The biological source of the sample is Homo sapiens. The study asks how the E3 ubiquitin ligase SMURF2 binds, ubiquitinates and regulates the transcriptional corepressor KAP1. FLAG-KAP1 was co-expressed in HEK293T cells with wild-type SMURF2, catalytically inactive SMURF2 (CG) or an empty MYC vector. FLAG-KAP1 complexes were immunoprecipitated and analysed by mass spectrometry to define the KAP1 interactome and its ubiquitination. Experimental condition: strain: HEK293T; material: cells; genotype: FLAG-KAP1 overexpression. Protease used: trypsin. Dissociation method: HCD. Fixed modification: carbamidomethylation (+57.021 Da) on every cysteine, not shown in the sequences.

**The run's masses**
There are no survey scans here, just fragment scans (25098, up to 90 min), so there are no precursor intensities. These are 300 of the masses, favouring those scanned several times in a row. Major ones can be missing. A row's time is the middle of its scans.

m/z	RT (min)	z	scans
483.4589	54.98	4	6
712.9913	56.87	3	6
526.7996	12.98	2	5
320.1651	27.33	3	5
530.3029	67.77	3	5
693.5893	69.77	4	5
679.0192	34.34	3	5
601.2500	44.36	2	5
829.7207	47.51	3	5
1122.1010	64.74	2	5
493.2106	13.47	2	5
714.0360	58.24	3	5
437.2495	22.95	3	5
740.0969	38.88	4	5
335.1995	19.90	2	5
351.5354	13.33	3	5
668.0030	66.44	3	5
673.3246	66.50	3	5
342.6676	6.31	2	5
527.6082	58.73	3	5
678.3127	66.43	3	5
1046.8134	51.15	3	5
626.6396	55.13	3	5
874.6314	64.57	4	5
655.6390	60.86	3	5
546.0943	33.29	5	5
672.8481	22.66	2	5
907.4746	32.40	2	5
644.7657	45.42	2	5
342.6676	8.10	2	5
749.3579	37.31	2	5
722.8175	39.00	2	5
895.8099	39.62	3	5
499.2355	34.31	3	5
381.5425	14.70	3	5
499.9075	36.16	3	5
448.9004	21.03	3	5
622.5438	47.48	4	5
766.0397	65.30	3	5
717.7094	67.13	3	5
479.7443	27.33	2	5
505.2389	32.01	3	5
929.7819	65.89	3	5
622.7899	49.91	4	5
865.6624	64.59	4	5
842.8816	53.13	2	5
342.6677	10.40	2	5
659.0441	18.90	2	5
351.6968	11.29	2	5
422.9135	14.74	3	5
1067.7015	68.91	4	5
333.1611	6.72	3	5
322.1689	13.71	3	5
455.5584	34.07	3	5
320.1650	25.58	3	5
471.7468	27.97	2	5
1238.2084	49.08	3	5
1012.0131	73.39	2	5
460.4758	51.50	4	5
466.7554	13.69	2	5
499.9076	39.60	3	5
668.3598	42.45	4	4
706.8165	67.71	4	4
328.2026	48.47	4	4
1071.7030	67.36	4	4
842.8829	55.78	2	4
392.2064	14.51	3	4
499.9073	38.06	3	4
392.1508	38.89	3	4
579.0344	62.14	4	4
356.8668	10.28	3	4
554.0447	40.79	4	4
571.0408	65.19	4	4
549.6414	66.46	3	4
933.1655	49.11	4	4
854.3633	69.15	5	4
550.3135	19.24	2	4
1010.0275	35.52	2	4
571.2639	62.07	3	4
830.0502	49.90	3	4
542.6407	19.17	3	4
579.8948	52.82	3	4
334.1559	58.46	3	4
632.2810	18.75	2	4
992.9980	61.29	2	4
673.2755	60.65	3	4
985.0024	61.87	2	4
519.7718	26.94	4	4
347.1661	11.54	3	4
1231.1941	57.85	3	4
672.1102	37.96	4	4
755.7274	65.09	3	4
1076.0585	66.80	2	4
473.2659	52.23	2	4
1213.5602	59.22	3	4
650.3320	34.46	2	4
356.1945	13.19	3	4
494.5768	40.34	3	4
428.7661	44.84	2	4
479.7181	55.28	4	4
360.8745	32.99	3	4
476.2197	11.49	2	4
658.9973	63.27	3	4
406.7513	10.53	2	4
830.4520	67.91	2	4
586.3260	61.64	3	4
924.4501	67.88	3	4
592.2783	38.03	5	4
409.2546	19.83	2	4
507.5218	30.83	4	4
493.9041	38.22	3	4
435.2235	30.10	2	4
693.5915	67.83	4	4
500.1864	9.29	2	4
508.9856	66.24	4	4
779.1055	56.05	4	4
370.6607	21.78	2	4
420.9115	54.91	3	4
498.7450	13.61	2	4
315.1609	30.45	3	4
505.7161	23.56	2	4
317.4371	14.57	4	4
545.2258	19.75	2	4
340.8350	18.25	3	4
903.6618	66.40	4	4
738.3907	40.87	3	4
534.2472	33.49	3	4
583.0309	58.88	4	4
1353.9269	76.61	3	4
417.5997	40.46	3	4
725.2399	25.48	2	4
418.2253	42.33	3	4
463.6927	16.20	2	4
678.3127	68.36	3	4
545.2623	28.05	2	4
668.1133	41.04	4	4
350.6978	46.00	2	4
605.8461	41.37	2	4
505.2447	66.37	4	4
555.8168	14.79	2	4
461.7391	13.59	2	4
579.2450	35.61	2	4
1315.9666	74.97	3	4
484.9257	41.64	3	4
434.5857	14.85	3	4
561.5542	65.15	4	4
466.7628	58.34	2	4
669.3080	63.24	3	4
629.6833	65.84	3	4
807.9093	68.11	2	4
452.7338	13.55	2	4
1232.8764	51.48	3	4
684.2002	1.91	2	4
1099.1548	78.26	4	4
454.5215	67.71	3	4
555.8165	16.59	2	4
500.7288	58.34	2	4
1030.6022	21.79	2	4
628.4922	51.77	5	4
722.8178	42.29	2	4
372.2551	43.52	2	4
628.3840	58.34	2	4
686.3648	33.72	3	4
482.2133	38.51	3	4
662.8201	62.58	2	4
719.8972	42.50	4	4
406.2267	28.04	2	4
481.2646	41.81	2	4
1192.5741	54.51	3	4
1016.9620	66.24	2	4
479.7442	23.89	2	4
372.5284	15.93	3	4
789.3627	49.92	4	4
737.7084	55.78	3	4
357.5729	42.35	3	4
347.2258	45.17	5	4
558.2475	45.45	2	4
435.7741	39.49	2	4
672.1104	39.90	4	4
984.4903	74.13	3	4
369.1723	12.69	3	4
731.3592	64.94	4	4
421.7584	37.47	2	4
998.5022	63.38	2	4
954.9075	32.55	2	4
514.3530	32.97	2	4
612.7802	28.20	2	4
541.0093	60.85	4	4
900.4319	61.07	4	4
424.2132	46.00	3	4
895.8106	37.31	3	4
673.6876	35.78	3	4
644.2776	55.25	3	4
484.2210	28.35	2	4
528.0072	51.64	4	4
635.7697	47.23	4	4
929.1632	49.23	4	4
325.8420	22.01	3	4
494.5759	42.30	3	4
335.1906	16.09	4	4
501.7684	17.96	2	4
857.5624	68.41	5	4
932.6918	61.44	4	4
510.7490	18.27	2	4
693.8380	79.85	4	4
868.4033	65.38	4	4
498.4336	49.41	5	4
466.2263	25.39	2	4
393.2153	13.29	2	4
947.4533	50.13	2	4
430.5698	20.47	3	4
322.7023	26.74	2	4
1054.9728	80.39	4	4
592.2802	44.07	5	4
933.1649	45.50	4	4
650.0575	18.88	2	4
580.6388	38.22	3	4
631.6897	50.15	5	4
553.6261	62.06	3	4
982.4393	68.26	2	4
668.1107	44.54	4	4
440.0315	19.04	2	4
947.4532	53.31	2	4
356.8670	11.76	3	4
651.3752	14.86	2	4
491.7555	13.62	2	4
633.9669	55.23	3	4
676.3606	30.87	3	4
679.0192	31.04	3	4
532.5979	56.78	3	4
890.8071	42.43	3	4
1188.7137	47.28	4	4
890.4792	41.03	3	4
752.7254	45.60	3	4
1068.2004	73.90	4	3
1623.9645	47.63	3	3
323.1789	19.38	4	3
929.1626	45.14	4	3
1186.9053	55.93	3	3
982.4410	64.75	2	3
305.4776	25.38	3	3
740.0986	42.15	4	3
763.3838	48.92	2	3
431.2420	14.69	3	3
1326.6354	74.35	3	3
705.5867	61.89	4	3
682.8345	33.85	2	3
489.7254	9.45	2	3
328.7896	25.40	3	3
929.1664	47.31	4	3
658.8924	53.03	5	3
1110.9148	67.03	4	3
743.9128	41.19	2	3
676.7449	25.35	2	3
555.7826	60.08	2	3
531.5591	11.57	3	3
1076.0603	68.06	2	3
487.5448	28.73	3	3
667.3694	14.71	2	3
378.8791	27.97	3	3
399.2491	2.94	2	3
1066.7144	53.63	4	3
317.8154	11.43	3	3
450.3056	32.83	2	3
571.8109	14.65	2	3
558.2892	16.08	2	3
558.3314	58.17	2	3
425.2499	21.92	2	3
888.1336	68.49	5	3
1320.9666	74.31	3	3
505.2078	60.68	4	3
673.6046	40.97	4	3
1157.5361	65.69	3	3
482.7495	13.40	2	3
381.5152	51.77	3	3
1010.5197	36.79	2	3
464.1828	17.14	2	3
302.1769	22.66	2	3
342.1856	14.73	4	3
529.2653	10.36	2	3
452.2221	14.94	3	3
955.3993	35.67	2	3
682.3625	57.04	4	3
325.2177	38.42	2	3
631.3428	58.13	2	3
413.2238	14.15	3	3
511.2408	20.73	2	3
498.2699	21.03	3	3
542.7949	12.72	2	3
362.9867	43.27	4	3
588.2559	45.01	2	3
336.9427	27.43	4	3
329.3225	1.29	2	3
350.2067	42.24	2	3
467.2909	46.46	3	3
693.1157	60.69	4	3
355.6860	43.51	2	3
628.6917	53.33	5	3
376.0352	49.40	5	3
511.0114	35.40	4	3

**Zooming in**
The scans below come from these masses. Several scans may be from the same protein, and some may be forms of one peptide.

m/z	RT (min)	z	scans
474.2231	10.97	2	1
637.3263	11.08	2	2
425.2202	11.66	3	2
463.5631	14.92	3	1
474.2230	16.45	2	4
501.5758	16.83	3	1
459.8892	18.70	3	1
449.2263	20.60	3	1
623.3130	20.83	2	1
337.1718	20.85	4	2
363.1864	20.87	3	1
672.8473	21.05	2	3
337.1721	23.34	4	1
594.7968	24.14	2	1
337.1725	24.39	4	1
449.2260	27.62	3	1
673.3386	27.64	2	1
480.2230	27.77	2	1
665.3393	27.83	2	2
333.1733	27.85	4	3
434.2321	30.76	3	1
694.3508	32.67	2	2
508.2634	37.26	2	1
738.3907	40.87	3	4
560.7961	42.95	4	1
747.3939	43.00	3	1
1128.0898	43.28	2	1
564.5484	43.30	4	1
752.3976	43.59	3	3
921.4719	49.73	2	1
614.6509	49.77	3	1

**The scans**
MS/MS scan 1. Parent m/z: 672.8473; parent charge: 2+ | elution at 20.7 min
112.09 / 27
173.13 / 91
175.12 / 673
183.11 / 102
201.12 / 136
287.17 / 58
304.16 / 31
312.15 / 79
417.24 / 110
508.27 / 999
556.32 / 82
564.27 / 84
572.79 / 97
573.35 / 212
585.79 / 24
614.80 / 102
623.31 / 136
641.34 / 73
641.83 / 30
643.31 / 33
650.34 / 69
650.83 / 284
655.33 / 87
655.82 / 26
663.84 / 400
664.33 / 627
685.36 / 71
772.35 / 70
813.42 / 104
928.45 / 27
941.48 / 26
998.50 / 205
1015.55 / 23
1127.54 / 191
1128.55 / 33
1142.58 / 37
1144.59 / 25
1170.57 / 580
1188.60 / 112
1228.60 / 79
Rank 1: VTEGQQERLER [0.99]
Peaks accounted for:
112.09: immonium R-NH3
173.13: a2
175.12: y1
183.11: b2-H2O
201.12: b2
304.16: y2
312.15: b3-H2O
417.24: y3
508.27: y8^2+
556.32: y4-NH3
564.27: y9-NH3^2+
572.79: y9^2+
573.35: y4
585.79: b10^2+
614.80: y10-NH3^2+
623.31: y10^2+
643.31: b6
663.84: precursor-H2O^2+
664.33: precursor-NH3^2+
685.36: y5-NH3
772.35: b7
813.42: y6-NH3
928.45: b8
941.48: y7-NH3
998.50: y8-NH3
1015.55: y8
1127.54: y9-NH3
1142.58: a10
1144.59: y9
1170.57: b10
1228.60: y10-NH3

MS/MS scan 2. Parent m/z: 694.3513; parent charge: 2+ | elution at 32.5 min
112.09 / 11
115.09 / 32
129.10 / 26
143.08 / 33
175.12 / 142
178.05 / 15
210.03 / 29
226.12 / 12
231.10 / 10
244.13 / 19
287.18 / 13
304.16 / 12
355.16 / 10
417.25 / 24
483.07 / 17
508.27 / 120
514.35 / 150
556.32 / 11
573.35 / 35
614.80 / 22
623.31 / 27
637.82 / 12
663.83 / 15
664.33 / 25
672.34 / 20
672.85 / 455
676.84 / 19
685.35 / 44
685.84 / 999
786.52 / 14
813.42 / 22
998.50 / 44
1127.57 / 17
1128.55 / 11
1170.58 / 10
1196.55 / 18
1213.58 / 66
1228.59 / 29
Against scan 1, the neutral mass is about 43.01 Da heavier. Recurring here: that scan's y1, y2, y3, y4, y8^2+ and y10^2+. Moved by the same mass: that scan's b2 to 244.13, b10 to 1213.58.
Rank 1: [+43.0058]-VTEGQQERLER [0.90]
Peaks accounted for:
112.09: immonium R-NH3
115.09: a1
143.08: b1
175.12: y1
226.12: b2-H2O
231.10: TE internal
244.13: b2
304.16: y2
355.16: b3-H2O
417.25: y3
508.27: y8^2+
556.32: y4-NH3
573.35: y4
614.80: y10-NH3^2+
623.31: y10^2+
685.35: precursor-H2O^2+
685.84: precursor-NH3^2+
813.42: y6-NH3
998.50: y8-NH3
1196.55: b10-NH3
1213.58: b10
1228.59: y10-NH3

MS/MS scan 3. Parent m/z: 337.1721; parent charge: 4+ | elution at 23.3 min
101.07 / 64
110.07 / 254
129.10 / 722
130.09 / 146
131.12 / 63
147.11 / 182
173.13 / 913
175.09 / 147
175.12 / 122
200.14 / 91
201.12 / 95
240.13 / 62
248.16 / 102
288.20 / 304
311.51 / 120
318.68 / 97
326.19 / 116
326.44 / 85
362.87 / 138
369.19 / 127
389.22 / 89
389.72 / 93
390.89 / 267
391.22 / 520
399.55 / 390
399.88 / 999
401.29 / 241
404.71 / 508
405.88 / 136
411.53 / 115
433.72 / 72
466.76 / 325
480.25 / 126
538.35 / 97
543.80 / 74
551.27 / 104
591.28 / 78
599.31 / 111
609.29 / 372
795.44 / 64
Rank 1: LERQHW[+15.9949]TMTK [0.20] or LERQH[+15.9949]WTMTK [0.15] or none of these [0.65]
The site of the modification is ambiguous.
Fragments explained for the leading candidate:
101.07: immonium Q
110.07: immonium H
129.10: y1-H2O
130.09: y1-NH3
147.11: y1
248.16: y2
411.53: y9^3+
433.72: b6^2+
480.25: y4
591.28: b9-H2O^2+

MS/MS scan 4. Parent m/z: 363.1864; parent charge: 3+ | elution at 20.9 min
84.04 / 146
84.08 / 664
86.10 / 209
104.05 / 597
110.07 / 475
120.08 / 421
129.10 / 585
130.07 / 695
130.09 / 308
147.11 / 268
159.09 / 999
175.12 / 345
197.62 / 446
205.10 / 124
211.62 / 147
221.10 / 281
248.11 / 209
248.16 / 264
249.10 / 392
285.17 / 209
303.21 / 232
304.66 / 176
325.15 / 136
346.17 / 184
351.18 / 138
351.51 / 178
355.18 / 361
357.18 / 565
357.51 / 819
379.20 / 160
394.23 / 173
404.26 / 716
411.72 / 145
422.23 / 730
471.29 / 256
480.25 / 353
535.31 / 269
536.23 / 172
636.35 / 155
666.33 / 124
Rank 1: RQHWTMTK [0.99]
Peaks accounted for:
84.04: immonium Q-NH3
84.08: immonium K-NH3
104.05: immonium M
110.07: immonium H
129.10: y1-H2O
130.09: y1-NH3
147.11: y1
159.09: immonium W
211.62: b3^2+
248.16: y2
285.17: b2
304.66: b4^2+
325.15: y5-NH3^2+
346.17: b5-H2O^2+
355.18: b5^2+
357.18: precursor-H2O^3+
357.51: precursor-NH3^3+
379.20: y3
394.23: a3
422.23: b3
480.25: y4
666.33: y5

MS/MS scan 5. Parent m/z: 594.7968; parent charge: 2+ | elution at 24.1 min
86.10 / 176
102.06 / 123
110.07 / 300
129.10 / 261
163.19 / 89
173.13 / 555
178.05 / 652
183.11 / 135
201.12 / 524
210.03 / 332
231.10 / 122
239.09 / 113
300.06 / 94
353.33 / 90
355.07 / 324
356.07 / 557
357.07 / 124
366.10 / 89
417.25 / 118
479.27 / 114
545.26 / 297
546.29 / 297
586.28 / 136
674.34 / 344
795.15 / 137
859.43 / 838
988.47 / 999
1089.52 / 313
Relative to scan 1, this peptide measures about 156.10 Da lighter. The peaks in common include scan 1's b2. Moved by the same mass, divided by the ion's charge: scan 1's y4 to 417.25 (y3 here), y8 to 859.43 (y7 here), y9 to 988.47 (y8 here), y10^2+ to 545.26 (y9^2+ here).
Rank 1: VTEGQQERLE [0.99]
Peaks accounted for:
86.10: immonium L/I
102.06: immonium E
173.13: a2
183.11: b2-H2O
201.12: b2
231.10: TE internal
417.25: y3
545.26: y9^2+
546.29: y4
586.28: precursor-NH3^2+
674.34: y5
859.43: y7
988.47: y8
1089.52: y9

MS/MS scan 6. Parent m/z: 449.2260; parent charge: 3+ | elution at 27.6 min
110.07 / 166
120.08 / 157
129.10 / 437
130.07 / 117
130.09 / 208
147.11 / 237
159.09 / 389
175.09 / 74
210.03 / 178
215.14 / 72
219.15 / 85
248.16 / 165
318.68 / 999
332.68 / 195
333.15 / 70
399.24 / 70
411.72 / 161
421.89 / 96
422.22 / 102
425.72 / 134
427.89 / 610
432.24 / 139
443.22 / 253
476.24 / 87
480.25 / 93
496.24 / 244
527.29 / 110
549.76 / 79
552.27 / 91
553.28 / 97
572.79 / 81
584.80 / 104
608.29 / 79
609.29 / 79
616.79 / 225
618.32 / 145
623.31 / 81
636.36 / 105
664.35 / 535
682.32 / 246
Rank 1: LERQHWTM[+15.9949]TK [0.99]
Peaks accounted for:
110.07: immonium H
129.10: y1-H2O
130.09: y1-NH3
147.11: y1
159.09: immonium W
215.14: a2
248.16: y2
332.68: b5^2+
399.24: b3
422.22: RQH internal
425.72: b6^2+
427.89: precursor-CH4SO^3+
432.24: y4-CH4SO
443.22: precursor-H2O^3+
476.24: b7^2+
496.24: y4
527.29: b4
549.76: b8^2+
552.27: y8^2+
584.80: y9-CH4SO^2+
608.29: y9-NH3^2+
616.79: y9^2+
618.32: y5-CH4SO
636.36: a5
664.35: b5
682.32: y5

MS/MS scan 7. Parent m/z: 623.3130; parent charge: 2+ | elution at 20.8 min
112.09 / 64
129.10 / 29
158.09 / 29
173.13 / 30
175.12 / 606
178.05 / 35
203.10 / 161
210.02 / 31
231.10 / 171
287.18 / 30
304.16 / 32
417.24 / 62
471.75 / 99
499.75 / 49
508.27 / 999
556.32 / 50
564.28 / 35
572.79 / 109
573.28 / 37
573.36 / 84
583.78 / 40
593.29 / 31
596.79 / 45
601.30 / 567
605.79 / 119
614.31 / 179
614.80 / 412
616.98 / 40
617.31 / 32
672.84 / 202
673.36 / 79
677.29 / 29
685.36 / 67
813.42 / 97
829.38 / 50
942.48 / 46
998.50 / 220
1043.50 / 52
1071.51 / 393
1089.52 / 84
Compared with scan 1, the neutral mass is about 99.07 Da lighter. Recurring here: that scan's y1, y2, y3, y8^2+ and y9^2+. Moved by the same mass: that scan's b8 to 829.38 (b7 here), b10 to 1071.51 (b9 here).
Rank 1: TEGQQERLER [0.99]
Peaks accounted for:
112.09: immonium R-NH3
158.09: y1-NH3
175.12: y1
203.10: a2
231.10: b2
304.16: y2
417.24: y3
499.75: y8-NH3^2+
508.27: y8^2+
556.32: y4-NH3
564.28: y9-NH3^2+
572.79: y9^2+
614.31: precursor-H2O^2+
614.80: precursor-NH3^2+
685.36: y5-NH3
813.42: y6-NH3
829.38: b7
998.50: y8-NH3
1043.50: a9
1071.51: b9

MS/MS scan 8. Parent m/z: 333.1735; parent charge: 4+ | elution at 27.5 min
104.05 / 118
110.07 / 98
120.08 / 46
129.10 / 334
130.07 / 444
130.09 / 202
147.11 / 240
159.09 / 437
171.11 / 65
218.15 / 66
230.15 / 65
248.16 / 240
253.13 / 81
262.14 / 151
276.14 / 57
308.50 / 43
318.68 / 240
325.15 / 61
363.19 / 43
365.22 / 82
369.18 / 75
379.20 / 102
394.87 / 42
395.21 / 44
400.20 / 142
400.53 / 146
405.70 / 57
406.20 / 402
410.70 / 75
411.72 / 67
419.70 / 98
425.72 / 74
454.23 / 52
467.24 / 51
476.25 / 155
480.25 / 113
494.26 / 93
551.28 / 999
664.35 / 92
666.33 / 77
Against scan 6, the neutral mass is about 15.99 Da lighter. The peaks in common include that scan's b5, b6^2+, b7^2+, y1 and y2. Shifted by that mass: scan 6's y4 to 480.25, y5 to 666.33.
Rank 1: LERQHWTMTK [0.99]
Peaks accounted for:
104.05: immonium M
110.07: immonium H
129.10: y1-H2O
130.09: y1-NH3
147.11: y1
159.09: immonium W
230.15: y2-H2O
248.16: y2
325.15: y5-NH3^2+
363.19: y8^3+
379.20: y3
406.20: y9^3+
425.72: b6^2+
467.24: b7-H2O^2+
476.25: b7^2+
480.25: y4
664.35: b5
666.33: y5

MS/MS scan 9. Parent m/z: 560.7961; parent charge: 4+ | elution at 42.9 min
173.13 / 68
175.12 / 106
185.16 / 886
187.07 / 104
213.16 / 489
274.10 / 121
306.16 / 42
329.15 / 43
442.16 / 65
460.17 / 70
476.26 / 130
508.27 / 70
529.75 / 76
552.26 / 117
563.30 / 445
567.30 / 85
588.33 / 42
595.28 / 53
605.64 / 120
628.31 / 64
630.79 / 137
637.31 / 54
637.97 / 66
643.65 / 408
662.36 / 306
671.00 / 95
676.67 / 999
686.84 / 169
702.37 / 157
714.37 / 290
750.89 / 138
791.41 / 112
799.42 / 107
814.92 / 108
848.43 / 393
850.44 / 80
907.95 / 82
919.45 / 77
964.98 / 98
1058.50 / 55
Rank 1: VLVNDAQKVT[+27.9949]EGQQERLER [0.85] or none of these [0.15]
Peaks accounted for:
175.12: y1
185.16: a2
187.07: DA internal
213.16: b2
329.15: VND internal
508.27: y8^2+
567.30: y14^3+
605.64: y15^3+
628.31: y10-H2O^2+
637.31: y10^2+
643.65: y16^3+
676.67: y17^3+
686.84: y11^2+
714.37: y18^3+
750.89: y12^2+
814.92: y13^2+
850.44: y14^2+
907.95: y15^2+
964.98: y16^2+

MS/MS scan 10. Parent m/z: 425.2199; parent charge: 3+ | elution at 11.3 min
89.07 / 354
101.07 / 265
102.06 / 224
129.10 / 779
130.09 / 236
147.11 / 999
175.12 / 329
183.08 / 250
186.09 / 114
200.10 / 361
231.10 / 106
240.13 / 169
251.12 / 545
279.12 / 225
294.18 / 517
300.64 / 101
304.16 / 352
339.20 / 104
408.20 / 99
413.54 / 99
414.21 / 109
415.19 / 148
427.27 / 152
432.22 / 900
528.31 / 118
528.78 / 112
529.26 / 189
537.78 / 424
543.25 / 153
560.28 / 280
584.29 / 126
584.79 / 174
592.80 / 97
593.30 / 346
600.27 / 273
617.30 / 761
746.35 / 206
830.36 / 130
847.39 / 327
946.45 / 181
Rank 1: AQKVTEGQQER [0.99]
Peaks accounted for:
101.07: immonium Q
102.06: immonium E
175.12: y1
183.08: b2-NH3
186.09: GQ internal
200.10: b2
231.10: TE internal
300.64: y5-NH3^2+
304.16: y2
414.21: y3-H2O
415.19: y3-NH3
427.27: b4
432.22: y3
528.31: b5
528.78: y9-H2O^2+
529.26: y9-NH3^2+
537.78: y9^2+
543.25: y4-NH3
560.28: y4
592.80: y10-H2O^2+
593.30: y10-NH3^2+
600.27: y5-NH3
617.30: y5
746.35: y6
830.36: y7-NH3
847.39: y7
946.45: y8

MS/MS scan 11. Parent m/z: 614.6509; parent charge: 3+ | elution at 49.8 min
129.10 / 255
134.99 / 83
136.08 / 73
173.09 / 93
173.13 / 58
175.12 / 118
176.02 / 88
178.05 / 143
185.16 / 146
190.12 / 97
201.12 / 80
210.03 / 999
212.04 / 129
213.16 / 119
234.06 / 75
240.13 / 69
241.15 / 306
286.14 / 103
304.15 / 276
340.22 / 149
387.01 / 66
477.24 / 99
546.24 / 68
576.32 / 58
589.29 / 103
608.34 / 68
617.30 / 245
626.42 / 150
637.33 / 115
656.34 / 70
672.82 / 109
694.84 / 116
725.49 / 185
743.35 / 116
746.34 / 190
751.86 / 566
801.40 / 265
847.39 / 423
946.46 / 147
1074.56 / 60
Relative to scan 10, the neutral mass is about 568.29 Da heavier. The peaks in common include that scan's y1, y5, y6, y7 and y8.
Rank 1: [+27.9949]-VLVNDAQKVTEGQQER [0.80] or none of these [0.20]
Peaks accounted for:
173.13: VT-CO internal
175.12: y1
201.12: VT internal
213.16: a2
241.15: b2
340.22: b3
617.30: y5
637.33: y11^2+
694.84: y12^2+
743.35: y13-NH3^2+
746.34: y6
751.86: y13^2+
801.40: y14^2+
847.39: y7
946.46: y8
1074.56: y9

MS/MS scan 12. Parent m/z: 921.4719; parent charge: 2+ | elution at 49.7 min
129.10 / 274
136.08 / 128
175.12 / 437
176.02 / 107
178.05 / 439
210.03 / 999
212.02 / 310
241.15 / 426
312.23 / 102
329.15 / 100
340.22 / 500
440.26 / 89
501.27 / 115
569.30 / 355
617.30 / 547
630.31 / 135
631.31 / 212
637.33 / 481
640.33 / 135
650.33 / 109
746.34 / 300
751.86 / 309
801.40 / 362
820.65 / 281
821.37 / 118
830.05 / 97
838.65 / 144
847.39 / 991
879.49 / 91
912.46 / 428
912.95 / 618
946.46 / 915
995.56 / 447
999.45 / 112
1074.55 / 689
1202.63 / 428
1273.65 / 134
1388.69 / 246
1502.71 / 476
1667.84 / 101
Relative to scan 10, the neutral mass is about 568.29 Da heavier. Recurring here: that scan's y1, y5, y6, y7 and y8. Shifted by that mass: scan 10's b4 to 995.56 (b9 here).
Rank 1: [+27.9949]-VLVNDAQKVTEGQQER [0.85] or none of these [0.15]
Peaks accounted for:
175.12: y1
241.15: b2
312.23: a3
329.15: VND internal
340.22: b3
569.30: b5
617.30: y5
637.33: y11^2+
640.33: b6
746.34: y6
751.86: y13^2+
801.40: y14^2+
847.39: y7
912.46: precursor-H2O^2+
912.95: precursor-NH3^2+
946.46: y8
995.56: b9
1074.55: y9
1202.63: y10
1273.65: y11
1388.69: y12
1502.71: y13
1667.84: b15

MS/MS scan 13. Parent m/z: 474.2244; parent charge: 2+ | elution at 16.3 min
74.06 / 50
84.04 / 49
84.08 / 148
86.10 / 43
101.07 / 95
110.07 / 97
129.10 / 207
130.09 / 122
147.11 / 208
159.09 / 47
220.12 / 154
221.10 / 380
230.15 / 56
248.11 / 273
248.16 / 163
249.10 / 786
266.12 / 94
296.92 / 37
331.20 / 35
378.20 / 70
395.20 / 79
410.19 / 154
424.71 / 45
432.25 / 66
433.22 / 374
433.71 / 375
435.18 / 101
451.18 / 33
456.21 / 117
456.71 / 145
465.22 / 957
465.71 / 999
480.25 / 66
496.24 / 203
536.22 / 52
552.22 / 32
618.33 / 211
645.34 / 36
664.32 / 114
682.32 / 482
Compared with scan 6, the neutral mass is about 398.22 Da lighter. The peaks in common include scan 6's y1, y2, y4 and y5. Shifted by that mass: scan 6's b5 to 266.12 (b2 here).
Rank 1: QHWTM[+15.9949]TK [0.99]
Peaks accounted for:
74.06: immonium T
84.04: immonium Q-NH3
84.08: immonium K-NH3
101.07: a1
110.07: immonium H
129.10: y1-H2O
130.09: y1-NH3
147.11: y1
159.09: immonium W
230.15: y2-H2O
248.11: b2-H2O
248.16: y2
249.10: b2-NH3
266.12: b2
331.20: y3-CH4SO
378.20: y6-CH4SO^2+
395.20: y3
410.19: y6^2+
432.25: y4-CH4SO
435.18: b3-NH3
465.22: precursor-H2O^2+
465.71: precursor-NH3^2+
496.24: y4
536.22: WTM[+15.9949]T internal
618.33: y5-CH4SO
664.32: y5-H2O
682.32: y5

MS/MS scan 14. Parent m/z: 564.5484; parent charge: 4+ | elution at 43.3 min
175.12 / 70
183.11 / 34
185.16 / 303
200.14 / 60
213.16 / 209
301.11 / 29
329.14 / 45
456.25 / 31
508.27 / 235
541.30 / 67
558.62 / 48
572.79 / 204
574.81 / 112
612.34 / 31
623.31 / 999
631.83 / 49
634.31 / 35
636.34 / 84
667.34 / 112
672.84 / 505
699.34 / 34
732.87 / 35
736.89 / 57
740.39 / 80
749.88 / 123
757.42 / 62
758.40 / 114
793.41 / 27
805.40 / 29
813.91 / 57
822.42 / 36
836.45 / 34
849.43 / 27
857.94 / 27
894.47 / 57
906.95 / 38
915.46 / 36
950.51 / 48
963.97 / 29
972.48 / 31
Against scan 2, this peptide measures about 867.48 Da heavier. Recurring here: scan 2's y1, y8^2+ and y10^2+.
Rank 1: VLVNDAQK[+43.0058]VTEGQQERLER [0.90]
Peaks accounted for:
175.12: y1
185.16: a2
213.16: b2
301.11: NDA internal
329.14: VND internal
456.25: b8^2+
508.27: y8^2+
541.30: b5
572.79: y9^2+
612.34: b6
623.31: y10^2+
672.84: y11^2+
740.39: b7
749.88: y12-NH3^2+
758.40: y12^2+
813.91: y13-NH3^2+
822.42: y13^2+
849.43: y14-NH3^2+
857.94: y14^2+
894.47: b8-NH3
906.95: y15-NH3^2+
915.46: y15^2+
963.97: y16-NH3^2+
972.48: y16^2+

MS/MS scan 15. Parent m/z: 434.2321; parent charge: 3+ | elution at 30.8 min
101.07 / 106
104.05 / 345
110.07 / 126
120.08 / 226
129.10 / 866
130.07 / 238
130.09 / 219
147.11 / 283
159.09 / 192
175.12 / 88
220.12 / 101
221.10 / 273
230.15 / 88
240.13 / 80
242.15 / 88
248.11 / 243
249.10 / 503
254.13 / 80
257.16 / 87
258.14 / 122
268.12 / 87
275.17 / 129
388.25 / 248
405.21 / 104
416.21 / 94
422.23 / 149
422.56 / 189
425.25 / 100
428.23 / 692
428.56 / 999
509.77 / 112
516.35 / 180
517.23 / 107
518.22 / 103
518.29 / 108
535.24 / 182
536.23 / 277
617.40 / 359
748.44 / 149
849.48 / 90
Compared with scan 13, this peptide measures about 353.24 Da heavier. Recurring here: scan 13's y1. Shifted by that mass: that scan's y3 to 748.44 (y6 here), y4 to 849.48 (y7 here).
Rank 1: QHWTMTKIQK [0.99]
Peaks accounted for:
101.07: a1
104.05: immonium M
110.07: immonium H
129.10: y1-H2O
130.09: y1-NH3
147.11: y1
159.09: immonium W
230.15: TK internal
242.15: IQ internal
248.11: b2-H2O
249.10: b2-NH3
257.16: y2-H2O
258.14: y2-NH3
268.12: b4-H2O^2+
275.17: y2
388.25: y3
425.25: y7^2+
428.23: precursor-H2O^3+
428.56: precursor-NH3^3+
509.77: y8-NH3^2+
516.35: y4
518.29: y8^2+
535.24: b4-H2O
536.23: b4-NH3
617.40: y5
748.44: y6
849.48: y7

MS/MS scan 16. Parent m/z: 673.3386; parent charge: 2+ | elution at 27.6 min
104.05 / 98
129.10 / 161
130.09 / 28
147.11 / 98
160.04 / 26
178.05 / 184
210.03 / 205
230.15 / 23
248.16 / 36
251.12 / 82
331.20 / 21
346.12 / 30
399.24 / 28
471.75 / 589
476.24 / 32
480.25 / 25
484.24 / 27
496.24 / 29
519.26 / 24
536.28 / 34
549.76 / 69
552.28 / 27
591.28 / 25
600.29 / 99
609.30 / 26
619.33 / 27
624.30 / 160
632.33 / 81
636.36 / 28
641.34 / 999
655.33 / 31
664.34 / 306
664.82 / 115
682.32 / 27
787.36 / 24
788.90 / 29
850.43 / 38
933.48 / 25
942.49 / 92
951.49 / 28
Same neutral mass as scan 6, at another charge and at about the same time. The peaks in common include that scan's b3, b7^2+, b8^2+, y1, y2, y4, y5 and y8^2+.
Rank 1: LERQHWTM[+15.9949]TK [0.99]
Peaks accounted for:
104.05: immonium M
129.10: y1-H2O
130.09: y1-NH3
147.11: y1
230.15: y2-H2O
248.16: y2
331.20: y3-CH4SO
399.24: b3
476.24: b7^2+
496.24: y4
549.76: b8^2+
552.28: y8^2+
591.28: b9-H2O^2+
600.29: b9^2+
641.34: precursor-CH4SO^2+
664.34: precursor-H2O^2+
664.82: precursor-NH3^2+
682.32: y5
850.43: b6
933.48: b7-H2O
951.49: b7

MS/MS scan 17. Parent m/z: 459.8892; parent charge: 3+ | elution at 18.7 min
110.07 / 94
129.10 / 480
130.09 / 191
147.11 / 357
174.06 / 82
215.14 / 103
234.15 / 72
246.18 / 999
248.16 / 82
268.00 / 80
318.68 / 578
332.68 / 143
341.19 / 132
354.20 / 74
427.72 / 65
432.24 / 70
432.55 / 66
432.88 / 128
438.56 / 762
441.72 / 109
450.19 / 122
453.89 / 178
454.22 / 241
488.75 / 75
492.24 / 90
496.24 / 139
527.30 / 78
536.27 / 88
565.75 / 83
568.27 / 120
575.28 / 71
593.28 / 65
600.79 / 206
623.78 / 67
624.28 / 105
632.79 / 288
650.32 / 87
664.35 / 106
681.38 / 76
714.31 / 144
Relative to scan 16, this peptide measures about 31.98 Da heavier. Recurring here: scan 16's y1, y2 and y4. Shifted by that mass, divided by the ion's charge: scan 16's b7^2+ to 492.24, b8^2+ to 565.75, y5 to 714.31, y8^2+ to 568.27.
Rank 1: LERQHW[+31.9898]TM[+15.9949]TK [0.90]
Peaks accounted for:
110.07: immonium H
129.10: y1-H2O
130.09: y1-NH3
147.11: y1
215.14: a2
248.16: y2
332.68: b5^2+
432.24: y4-CH4SO
438.56: precursor-CH4SO^3+
441.72: b6^2+
453.89: precursor-H2O^3+
454.22: precursor-NH3^3+
492.24: b7^2+
496.24: y4
527.30: b4
536.27: y8-CH4SO^2+
565.75: b8^2+
568.27: y8^2+
600.79: y9-CH4SO^2+
623.78: y9-H2O^2+
624.28: y9-NH3^2+
632.79: y9^2+
650.32: y5-CH4SO
664.35: b5
714.31: y5

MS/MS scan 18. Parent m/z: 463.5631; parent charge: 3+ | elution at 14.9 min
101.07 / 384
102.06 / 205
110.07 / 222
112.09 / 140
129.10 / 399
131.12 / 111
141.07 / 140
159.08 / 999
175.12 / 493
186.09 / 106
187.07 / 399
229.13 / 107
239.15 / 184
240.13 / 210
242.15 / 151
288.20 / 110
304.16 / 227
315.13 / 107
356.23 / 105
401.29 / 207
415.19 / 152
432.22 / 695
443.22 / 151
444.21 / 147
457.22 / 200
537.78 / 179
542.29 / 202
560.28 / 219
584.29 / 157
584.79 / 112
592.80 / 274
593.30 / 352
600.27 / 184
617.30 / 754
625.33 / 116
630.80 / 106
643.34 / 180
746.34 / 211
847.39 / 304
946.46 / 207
Compared with scan 10, this peptide measures about 115.03 Da heavier. Recurring here: that scan's y2, y3, y4, y5, y6, y7, y8 and y9^2+. Moved by the same mass: scan 10's b2 to 315.13 (b3 here), b4 to 542.29 (b5 here), b5 to 643.34 (b6 here).
Rank 1: DAQKVTEGQQER [0.99]
Peaks accounted for:
101.07: immonium Q
102.06: immonium E
112.09: immonium R-NH3
159.08: a2
175.12: y1
186.09: GQ internal
187.07: b2
304.16: y2
315.13: b3
356.23: QKV internal
415.19: y3-NH3
432.22: y3
537.78: y9^2+
542.29: b5
560.28: y4
592.80: y10-H2O^2+
593.30: y10-NH3^2+
600.27: y5-NH3
617.30: y5
625.33: b6-H2O
643.34: b6
746.34: y6
847.39: y7
946.46: y8

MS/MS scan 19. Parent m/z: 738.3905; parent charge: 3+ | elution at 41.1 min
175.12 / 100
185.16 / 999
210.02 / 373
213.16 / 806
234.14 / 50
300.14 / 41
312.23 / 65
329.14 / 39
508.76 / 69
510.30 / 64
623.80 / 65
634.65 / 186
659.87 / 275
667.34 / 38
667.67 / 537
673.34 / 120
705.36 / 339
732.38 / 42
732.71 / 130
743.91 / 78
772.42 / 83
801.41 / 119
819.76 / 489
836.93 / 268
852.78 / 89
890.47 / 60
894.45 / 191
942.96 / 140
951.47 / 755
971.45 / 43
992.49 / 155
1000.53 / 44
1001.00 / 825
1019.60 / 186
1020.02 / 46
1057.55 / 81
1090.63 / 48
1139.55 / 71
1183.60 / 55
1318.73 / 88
Rank 1: VLVNDAQKVTEGQQ[+0.9840]ERLER [0.50] or VLVNDAQKVTEGQ[+0.9840]QERLER [0.45]
The site of the modification is ambiguous.
Fragments explained for the leading candidate:
175.12: y1
185.16: a2
213.16: b2
312.23: b3
329.14: VND internal
508.76: y8^2+
623.80: y10^2+
634.65: y16^3+
667.67: y17^3+
673.34: y11^2+
705.36: y18^3+
732.38: precursor-H2O^3+
732.71: precursor-NH3^3+
801.41: y13^2+
836.93: y14^2+
894.45: y15^2+
942.96: y16-NH3^2+
951.47: y16^2+
992.49: y17-NH3^2+
1001.00: y17^2+
1020.02: b18^2+
1057.55: y18^2+

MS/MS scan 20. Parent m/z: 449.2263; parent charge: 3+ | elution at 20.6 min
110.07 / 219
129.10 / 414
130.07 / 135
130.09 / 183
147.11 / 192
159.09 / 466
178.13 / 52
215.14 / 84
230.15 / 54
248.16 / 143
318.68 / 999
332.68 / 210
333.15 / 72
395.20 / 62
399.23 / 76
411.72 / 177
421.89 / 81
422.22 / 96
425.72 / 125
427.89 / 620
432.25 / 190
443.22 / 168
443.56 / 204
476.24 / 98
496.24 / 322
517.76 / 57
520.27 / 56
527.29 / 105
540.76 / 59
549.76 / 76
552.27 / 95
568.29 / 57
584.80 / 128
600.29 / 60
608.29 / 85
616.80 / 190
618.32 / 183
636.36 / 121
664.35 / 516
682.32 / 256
Same precursor as scan 6, but 7 min earlier. The peaks in common include that scan's b7^2+, b8^2+, y1, y2, y4, y5, y8^2+ and y9^2+.
Rank 1: LERQHWTM[+15.9949]TK [0.99]
Peaks accounted for:
110.07: immonium H
129.10: y1-H2O
130.09: y1-NH3
147.11: y1
159.09: immonium W
215.14: a2
230.15: y2-H2O
248.16: y2
332.68: b5^2+
395.20: y3
399.23: b3
425.72: b6^2+
427.89: precursor-CH4SO^3+
432.25: y4-CH4SO
443.22: precursor-H2O^3+
443.56: precursor-NH3^3+
476.24: b7^2+
496.24: y4
520.27: y8-CH4SO^2+
527.29: b4
540.76: b8-H2O^2+
549.76: b8^2+
552.27: y8^2+
584.80: y9-CH4SO^2+
608.29: y9-NH3^2+
616.80: y9^2+
618.32: y5-CH4SO
636.36: a5
664.35: b5
682.32: y5

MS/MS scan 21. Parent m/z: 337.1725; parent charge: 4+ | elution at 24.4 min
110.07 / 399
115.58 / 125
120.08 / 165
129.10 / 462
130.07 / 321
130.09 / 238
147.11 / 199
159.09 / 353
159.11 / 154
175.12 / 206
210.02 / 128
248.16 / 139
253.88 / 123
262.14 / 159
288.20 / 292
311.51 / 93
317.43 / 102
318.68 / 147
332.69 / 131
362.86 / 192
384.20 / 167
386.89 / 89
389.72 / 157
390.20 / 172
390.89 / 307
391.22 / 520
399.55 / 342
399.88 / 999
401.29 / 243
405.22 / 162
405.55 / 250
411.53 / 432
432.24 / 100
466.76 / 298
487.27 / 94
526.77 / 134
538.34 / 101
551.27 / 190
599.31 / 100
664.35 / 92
The same neutral mass as scan 20, at another charge, but 4 min later. The peaks in common include scan 20's b5, y1 and y2.
Rank 1: LERQHWTM[+15.9949]TK [0.90]
Peaks accounted for:
110.07: immonium H
115.58: y2-H2O^2+
129.10: y1-H2O
130.09: y1-NH3
147.11: y1
159.09: immonium W
248.16: y2
411.53: y9^3+
432.24: y4-CH4SO
551.27: ERQH internal
664.35: b5

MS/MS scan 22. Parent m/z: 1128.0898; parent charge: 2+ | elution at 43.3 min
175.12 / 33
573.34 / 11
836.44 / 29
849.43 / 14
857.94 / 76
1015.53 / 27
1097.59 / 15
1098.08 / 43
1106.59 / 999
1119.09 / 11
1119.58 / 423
Rank 1: VLVNDAQK[+43.0058]VTEGQQERLER [0.20] or [+43.0058]-VLVNDAQKVTEGQQERLER [0.15] or none of these [0.65]
The site of the modification is ambiguous.
Fragments explained for the leading candidate:
175.12: y1
573.34: y4
849.43: y14-NH3^2+
857.94: y14^2+
1015.53: y8
1119.09: precursor-H2O^2+
1119.58: precursor-NH3^2+

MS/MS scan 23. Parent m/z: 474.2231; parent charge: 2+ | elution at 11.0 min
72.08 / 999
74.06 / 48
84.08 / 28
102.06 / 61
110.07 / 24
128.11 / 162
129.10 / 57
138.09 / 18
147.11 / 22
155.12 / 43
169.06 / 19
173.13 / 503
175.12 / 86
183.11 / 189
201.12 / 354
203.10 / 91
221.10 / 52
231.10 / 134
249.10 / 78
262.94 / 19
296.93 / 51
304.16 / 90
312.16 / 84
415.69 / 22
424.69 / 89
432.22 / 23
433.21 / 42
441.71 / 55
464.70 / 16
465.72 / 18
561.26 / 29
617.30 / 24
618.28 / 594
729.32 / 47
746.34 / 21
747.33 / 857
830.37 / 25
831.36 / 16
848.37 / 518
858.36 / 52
Compared with scan 5, the neutral mass is about 241.15 Da lighter. Shared peaks include that scan's b2. Shifted by that mass, divided by the ion's charge: scan 5's y5 to 433.21 (y3 here), y7 to 618.28 (y5 here), y8 to 747.33 (y6 here), y9 to 848.37 (y7 here), y9^2+ to 424.69 (y7^2+ here).
Rank 1: VTEGQQ[+0.9840]ER [0.60] or VTEGQ[+0.9840]QER [0.40]
The site of the modification is ambiguous.
Fragments explained for the leading candidate:
72.08: immonium V
74.06: immonium T
102.06: immonium E
173.13: a2
175.12: y1
183.11: b2-H2O
201.12: b2
203.10: TE-CO internal
231.10: TE internal
304.16: y2
312.16: b3-H2O
415.69: y7-H2O^2+
424.69: y7^2+
433.21: y3
561.26: y4
618.28: y5
729.32: y6-H2O
747.33: y6
830.37: y7-H2O
848.37: y7

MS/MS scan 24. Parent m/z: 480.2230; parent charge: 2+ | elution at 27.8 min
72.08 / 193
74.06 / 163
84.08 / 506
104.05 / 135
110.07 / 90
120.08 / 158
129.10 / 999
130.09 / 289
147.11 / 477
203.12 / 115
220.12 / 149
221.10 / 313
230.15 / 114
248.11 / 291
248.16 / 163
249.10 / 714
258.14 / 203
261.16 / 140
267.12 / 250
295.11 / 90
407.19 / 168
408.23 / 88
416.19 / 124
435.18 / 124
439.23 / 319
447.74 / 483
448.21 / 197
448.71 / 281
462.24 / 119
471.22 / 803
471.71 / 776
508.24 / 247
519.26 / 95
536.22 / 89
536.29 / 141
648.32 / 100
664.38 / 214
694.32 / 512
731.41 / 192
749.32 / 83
Rank 1: QHWTMT[+27.9949]K [0.35] or QHWT[+27.9949]MTK [0.15] or none of these [0.50]
The site of the modification is ambiguous.
Fragments explained for the leading candidate:
74.06: immonium T
84.08: immonium K-NH3
104.05: immonium M
110.07: immonium H
129.10: y1-H2O
130.09: y1-NH3
147.11: y1
248.11: b2-H2O
249.10: b2-NH3
258.14: y2-H2O
407.19: y3
416.19: y6^2+
435.18: b3-NH3
471.22: precursor-H2O^2+
471.71: precursor-NH3^2+
508.24: y4
536.22: b4-NH3
694.32: y5

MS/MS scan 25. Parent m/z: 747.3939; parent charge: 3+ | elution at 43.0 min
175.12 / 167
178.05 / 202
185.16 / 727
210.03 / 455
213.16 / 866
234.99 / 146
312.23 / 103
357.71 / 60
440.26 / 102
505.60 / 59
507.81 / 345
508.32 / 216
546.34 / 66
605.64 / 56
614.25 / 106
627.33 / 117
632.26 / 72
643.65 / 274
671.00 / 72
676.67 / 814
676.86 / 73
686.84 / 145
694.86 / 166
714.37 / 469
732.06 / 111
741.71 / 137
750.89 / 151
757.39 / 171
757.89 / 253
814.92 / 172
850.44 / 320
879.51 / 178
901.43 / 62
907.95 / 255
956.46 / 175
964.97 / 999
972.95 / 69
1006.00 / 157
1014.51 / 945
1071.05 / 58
The same neutral mass as scan 9, in a different charge state and at about the same time. Recurring here: that scan's y12^2+, y13^2+, y14^2+, y15^2+, y16^2+, y16^3+, y17^3+ and y18^3+.
Rank 1: VLVNDAQKVT[+27.9949]EGQQERLER [0.75] or none of these [0.25]
Peaks accounted for:
175.12: y1
185.16: a2
213.16: b2
312.23: b3
643.65: y16^3+
676.67: y17^3+
686.84: y11^2+
714.37: y18^3+
741.71: precursor-NH3^3+
750.89: y12^2+
814.92: y13^2+
850.44: y14^2+
907.95: y15^2+
956.46: y16-NH3^2+
964.97: y16^2+
1006.00: y17-NH3^2+
1014.51: y17^2+
1071.05: y18^2+

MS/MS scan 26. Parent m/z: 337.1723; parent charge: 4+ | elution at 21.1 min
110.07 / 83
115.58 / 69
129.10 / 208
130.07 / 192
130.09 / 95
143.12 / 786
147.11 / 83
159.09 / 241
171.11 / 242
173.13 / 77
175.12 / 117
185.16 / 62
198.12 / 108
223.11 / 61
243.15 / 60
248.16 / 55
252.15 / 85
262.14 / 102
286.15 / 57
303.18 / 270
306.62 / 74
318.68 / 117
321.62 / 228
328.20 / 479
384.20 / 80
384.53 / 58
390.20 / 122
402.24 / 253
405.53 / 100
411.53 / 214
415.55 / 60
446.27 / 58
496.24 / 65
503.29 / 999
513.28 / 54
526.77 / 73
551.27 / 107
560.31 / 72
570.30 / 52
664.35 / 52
Same precursor as scan 21, but 3 min earlier. Shared peaks include that scan's b5, y1, y2 and y9^3+.
Rank 1: LERQHWTM[+15.9949]TK [0.99]
Peaks accounted for:
110.07: immonium H
115.58: y2-H2O^2+
129.10: y1-H2O
130.09: y1-NH3
147.11: y1
159.09: immonium W
248.16: y2
411.53: y9^3+
496.24: y4
664.35: b5

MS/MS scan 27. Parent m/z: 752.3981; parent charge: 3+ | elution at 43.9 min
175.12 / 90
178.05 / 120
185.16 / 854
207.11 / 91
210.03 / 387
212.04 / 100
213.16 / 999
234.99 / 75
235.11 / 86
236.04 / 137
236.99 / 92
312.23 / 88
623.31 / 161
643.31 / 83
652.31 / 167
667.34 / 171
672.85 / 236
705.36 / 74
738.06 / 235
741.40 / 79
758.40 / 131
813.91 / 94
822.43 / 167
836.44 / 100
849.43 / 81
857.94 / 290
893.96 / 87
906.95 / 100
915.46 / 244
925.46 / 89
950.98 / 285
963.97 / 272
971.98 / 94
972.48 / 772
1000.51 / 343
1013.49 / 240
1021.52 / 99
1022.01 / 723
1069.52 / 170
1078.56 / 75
Same neutral mass as scan 14, at another charge. Shared peaks include that scan's y1, y10^2+, y11^2+, y12^2+, y13^2+, y14^2+, y15^2+ and y16^2+.
Rank 1: VLVNDAQK[+43.0058]VTEGQQERLER [0.90]
Peaks accounted for:
175.12: y1
185.16: a2
213.16: b2
312.23: b3
623.31: y10^2+
672.85: y11^2+
758.40: y12^2+
813.91: y13-NH3^2+
822.43: y13^2+
849.43: y14-NH3^2+
857.94: y14^2+
906.95: y15-NH3^2+
915.46: y15^2+
963.97: y16-NH3^2+
972.48: y16^2+
1013.49: y17-NH3^2+
1022.01: y17^2+
1078.56: y18^2+

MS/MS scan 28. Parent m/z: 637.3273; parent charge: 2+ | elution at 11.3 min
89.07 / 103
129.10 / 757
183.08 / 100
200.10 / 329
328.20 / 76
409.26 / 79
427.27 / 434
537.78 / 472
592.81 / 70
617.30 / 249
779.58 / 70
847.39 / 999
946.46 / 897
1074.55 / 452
Same neutral mass as scan 10, at another charge and at about the same time. Recurring here: scan 10's b2, b4, y5, y7, y8 and y9^2+.
Rank 1: AQKVTEGQQER [0.90]
Peaks accounted for:
183.08: b2-NH3
200.10: b2
328.20: b3
409.26: b4-H2O
427.27: b4
537.78: y9^2+
592.81: y10-H2O^2+
617.30: y5
847.39: y7
946.46: y8
1074.55: y9

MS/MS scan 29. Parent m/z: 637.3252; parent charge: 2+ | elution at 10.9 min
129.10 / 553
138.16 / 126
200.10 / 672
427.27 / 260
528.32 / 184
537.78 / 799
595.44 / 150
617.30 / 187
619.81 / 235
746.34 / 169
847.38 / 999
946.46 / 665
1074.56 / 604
Same neutral mass as scan 10, at another charge and at about the same time. Shared peaks include that scan's b2, b4, b5, y5, y6, y7, y8 and y9^2+.
Rank 1: AQKVTEGQQER [0.99]
Peaks accounted for:
200.10: b2
427.27: b4
528.32: b5
537.78: y9^2+
617.30: y5
746.34: y6
847.38: y7
946.46: y8
1074.56: y9

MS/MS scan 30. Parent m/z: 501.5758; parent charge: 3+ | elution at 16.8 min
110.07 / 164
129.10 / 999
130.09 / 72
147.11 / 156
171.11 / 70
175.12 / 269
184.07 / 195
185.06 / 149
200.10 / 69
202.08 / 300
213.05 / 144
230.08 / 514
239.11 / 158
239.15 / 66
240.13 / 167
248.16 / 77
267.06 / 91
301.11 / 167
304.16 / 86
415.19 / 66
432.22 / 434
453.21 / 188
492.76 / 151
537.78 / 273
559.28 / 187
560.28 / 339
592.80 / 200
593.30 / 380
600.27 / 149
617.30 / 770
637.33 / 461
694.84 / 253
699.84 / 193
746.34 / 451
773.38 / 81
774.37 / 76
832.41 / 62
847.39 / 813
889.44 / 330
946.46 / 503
Against scan 18, this peptide measures about 114.04 Da heavier. The peaks in common include scan 18's y2, y3, y4, y5, y6, y7, y8 and y9^2+. Shifted by that mass: that scan's b2 to 301.11 (b3 here).
Rank 1: NDAQKVTEGQQER [0.99]
Peaks accounted for:
175.12: y1
200.10: AQ internal
202.08: a2
213.05: b2-NH3
230.08: b2
301.11: b3
304.16: y2
415.19: y3-NH3
432.22: y3
537.78: y9^2+
560.28: y4
592.80: y10-H2O^2+
593.30: y10-NH3^2+
600.27: y5-NH3
617.30: y5
637.33: y11^2+
694.84: y12^2+
746.34: y6
847.39: y7
946.46: y8

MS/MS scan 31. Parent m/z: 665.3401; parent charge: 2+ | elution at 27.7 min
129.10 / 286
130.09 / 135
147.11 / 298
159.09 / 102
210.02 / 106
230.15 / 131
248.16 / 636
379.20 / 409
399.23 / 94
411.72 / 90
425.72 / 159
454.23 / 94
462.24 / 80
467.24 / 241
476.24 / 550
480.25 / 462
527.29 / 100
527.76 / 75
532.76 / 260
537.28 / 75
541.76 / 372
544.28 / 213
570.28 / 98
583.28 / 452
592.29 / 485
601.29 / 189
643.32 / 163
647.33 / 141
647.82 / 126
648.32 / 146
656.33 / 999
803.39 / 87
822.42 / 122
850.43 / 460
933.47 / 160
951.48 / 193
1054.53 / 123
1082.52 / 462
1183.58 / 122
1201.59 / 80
Same neutral mass as scan 8, in a different charge state and at about the same time. Shared peaks include scan 8's b6^2+, b7^2+, y1, y2, y3 and y4.
Rank 1: LERQHWTMTK [0.99]
Peaks accounted for:
129.10: y1-H2O
130.09: y1-NH3
147.11: y1
159.09: immonium W
230.15: y2-H2O
248.16: y2
379.20: y3
399.23: b3
425.72: b6^2+
462.24: y4-H2O
467.24: b7-H2O^2+
476.24: b7^2+
480.25: y4
527.29: b4
532.76: b8-H2O^2+
541.76: b8^2+
544.28: y8^2+
583.28: b9-H2O^2+
592.29: b9^2+
647.33: b5-NH3
648.32: y5-H2O
656.33: precursor-H2O^2+
803.39: y6
850.43: b6
933.47: b7-H2O
951.48: b7
1054.53: a8
1082.52: b8
1183.58: b9

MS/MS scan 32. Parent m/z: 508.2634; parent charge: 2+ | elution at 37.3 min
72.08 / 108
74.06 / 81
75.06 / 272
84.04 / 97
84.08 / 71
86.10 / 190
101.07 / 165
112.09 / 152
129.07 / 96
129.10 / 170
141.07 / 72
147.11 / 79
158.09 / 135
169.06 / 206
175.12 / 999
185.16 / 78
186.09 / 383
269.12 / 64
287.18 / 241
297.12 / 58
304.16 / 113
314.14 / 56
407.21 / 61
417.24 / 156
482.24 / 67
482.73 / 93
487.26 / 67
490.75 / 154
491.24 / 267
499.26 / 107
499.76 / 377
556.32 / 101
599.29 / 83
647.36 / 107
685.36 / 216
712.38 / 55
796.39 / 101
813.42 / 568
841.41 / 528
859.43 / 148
Compared with scan 7, this peptide measures about 230.10 Da lighter. Recurring here: that scan's y1, y2 and y3. Shifted by that mass: scan 7's b7 to 599.29 (b5 here), b9 to 841.41 (b7 here).
Rank 1: GQQERLER [0.90]
Peaks accounted for:
84.04: immonium E-H2O
86.10: immonium L/I
101.07: immonium Q
112.09: immonium R-NH3
158.09: a2
169.06: b2-NH3
175.12: y1
186.09: b2
287.18: y4^2+
297.12: b3-NH3
304.16: y2
314.14: b3
407.21: y6-NH3^2+
417.24: y3
499.26: precursor-H2O^2+
499.76: precursor-NH3^2+
556.32: y4-NH3
599.29: b5
685.36: y5-NH3
712.38: b6
813.42: y6-NH3
841.41: b7

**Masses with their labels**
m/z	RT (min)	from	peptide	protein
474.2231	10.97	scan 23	VTEGQQ[+0.9840]ER (site uncertain)	TRIM28
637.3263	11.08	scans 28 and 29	AQKVTEGQQER	TRIM28
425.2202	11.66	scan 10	AQKVTEGQQER	TRIM28
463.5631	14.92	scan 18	DAQKVTEGQQER	TRIM28
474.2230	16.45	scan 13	QHWTM[+15.9949]TK	TRIM28
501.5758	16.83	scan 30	NDAQKVTEGQQER	TRIM28
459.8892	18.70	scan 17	LERQHW[+31.9898]TM[+15.9949]TK	TRIM28
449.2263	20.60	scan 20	LERQHWTM[+15.9949]TK	TRIM28
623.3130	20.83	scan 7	TEGQQERLER	TRIM28
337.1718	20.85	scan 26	LERQHWTM[+15.9949]TK	TRIM28
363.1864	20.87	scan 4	RQHWTMTK	TRIM28
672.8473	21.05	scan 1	VTEGQQERLER	TRIM28
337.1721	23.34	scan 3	LERQHW[+15.9949]TMTK (only a guess)	TRIM28, if the peptide is right
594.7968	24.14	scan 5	VTEGQQERLE	TRIM28
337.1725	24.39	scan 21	LERQHWTM[+15.9949]TK	TRIM28
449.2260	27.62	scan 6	LERQHWTM[+15.9949]TK	TRIM28
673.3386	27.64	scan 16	LERQHWTM[+15.9949]TK	TRIM28
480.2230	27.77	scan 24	QHWTMT[+27.9949]K (only a guess)	TRIM28, if the peptide is right
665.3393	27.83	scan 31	LERQHWTMTK	TRIM28
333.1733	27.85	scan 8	LERQHWTMTK	TRIM28
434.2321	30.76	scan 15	QHWTMTKIQK	TRIM28
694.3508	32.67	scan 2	[+43.0058]-VTEGQQERLER	TRIM28
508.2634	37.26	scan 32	GQQERLER	TRIM28
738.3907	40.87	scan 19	VLVNDAQKVTEGQQ[+0.9840]ERLER (site uncertain)	TRIM28
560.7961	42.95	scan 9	VLVNDAQKVT[+27.9949]EGQQERLER	TRIM28
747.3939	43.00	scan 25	VLVNDAQKVT[+27.9949]EGQQERLER (uncertain)	TRIM28, if the peptide is right
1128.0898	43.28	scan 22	VLVNDAQK[+43.0058]VTEGQQERLER (only a guess)	TRIM28, if the peptide is right
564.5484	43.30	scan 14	VLVNDAQK[+43.0058]VTEGQQERLER	TRIM28
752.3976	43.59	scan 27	VLVNDAQK[+43.0058]VTEGQQERLER	TRIM28
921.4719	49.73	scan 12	[+27.9949]-VLVNDAQKVTEGQQER	TRIM28
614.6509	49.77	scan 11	[+27.9949]-VLVNDAQKVTEGQQER (uncertain)	TRIM28, if the peptide is right

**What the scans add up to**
- Scans 1, 2, 4, 5, 6, 7, 8, 9, 10, 12, 13, 14, 15, 16, 17, 18, 19, 20, 21, 23, 26, 27, 28, 29, 30, 31 and 32: 14 peptides of Transcription intermediary factor 1-beta (TRIM28, Q13263). These scans cover residues 312-340 of its 835 residues. Scans 3, 11, 22, 24 and 25 may belong here too.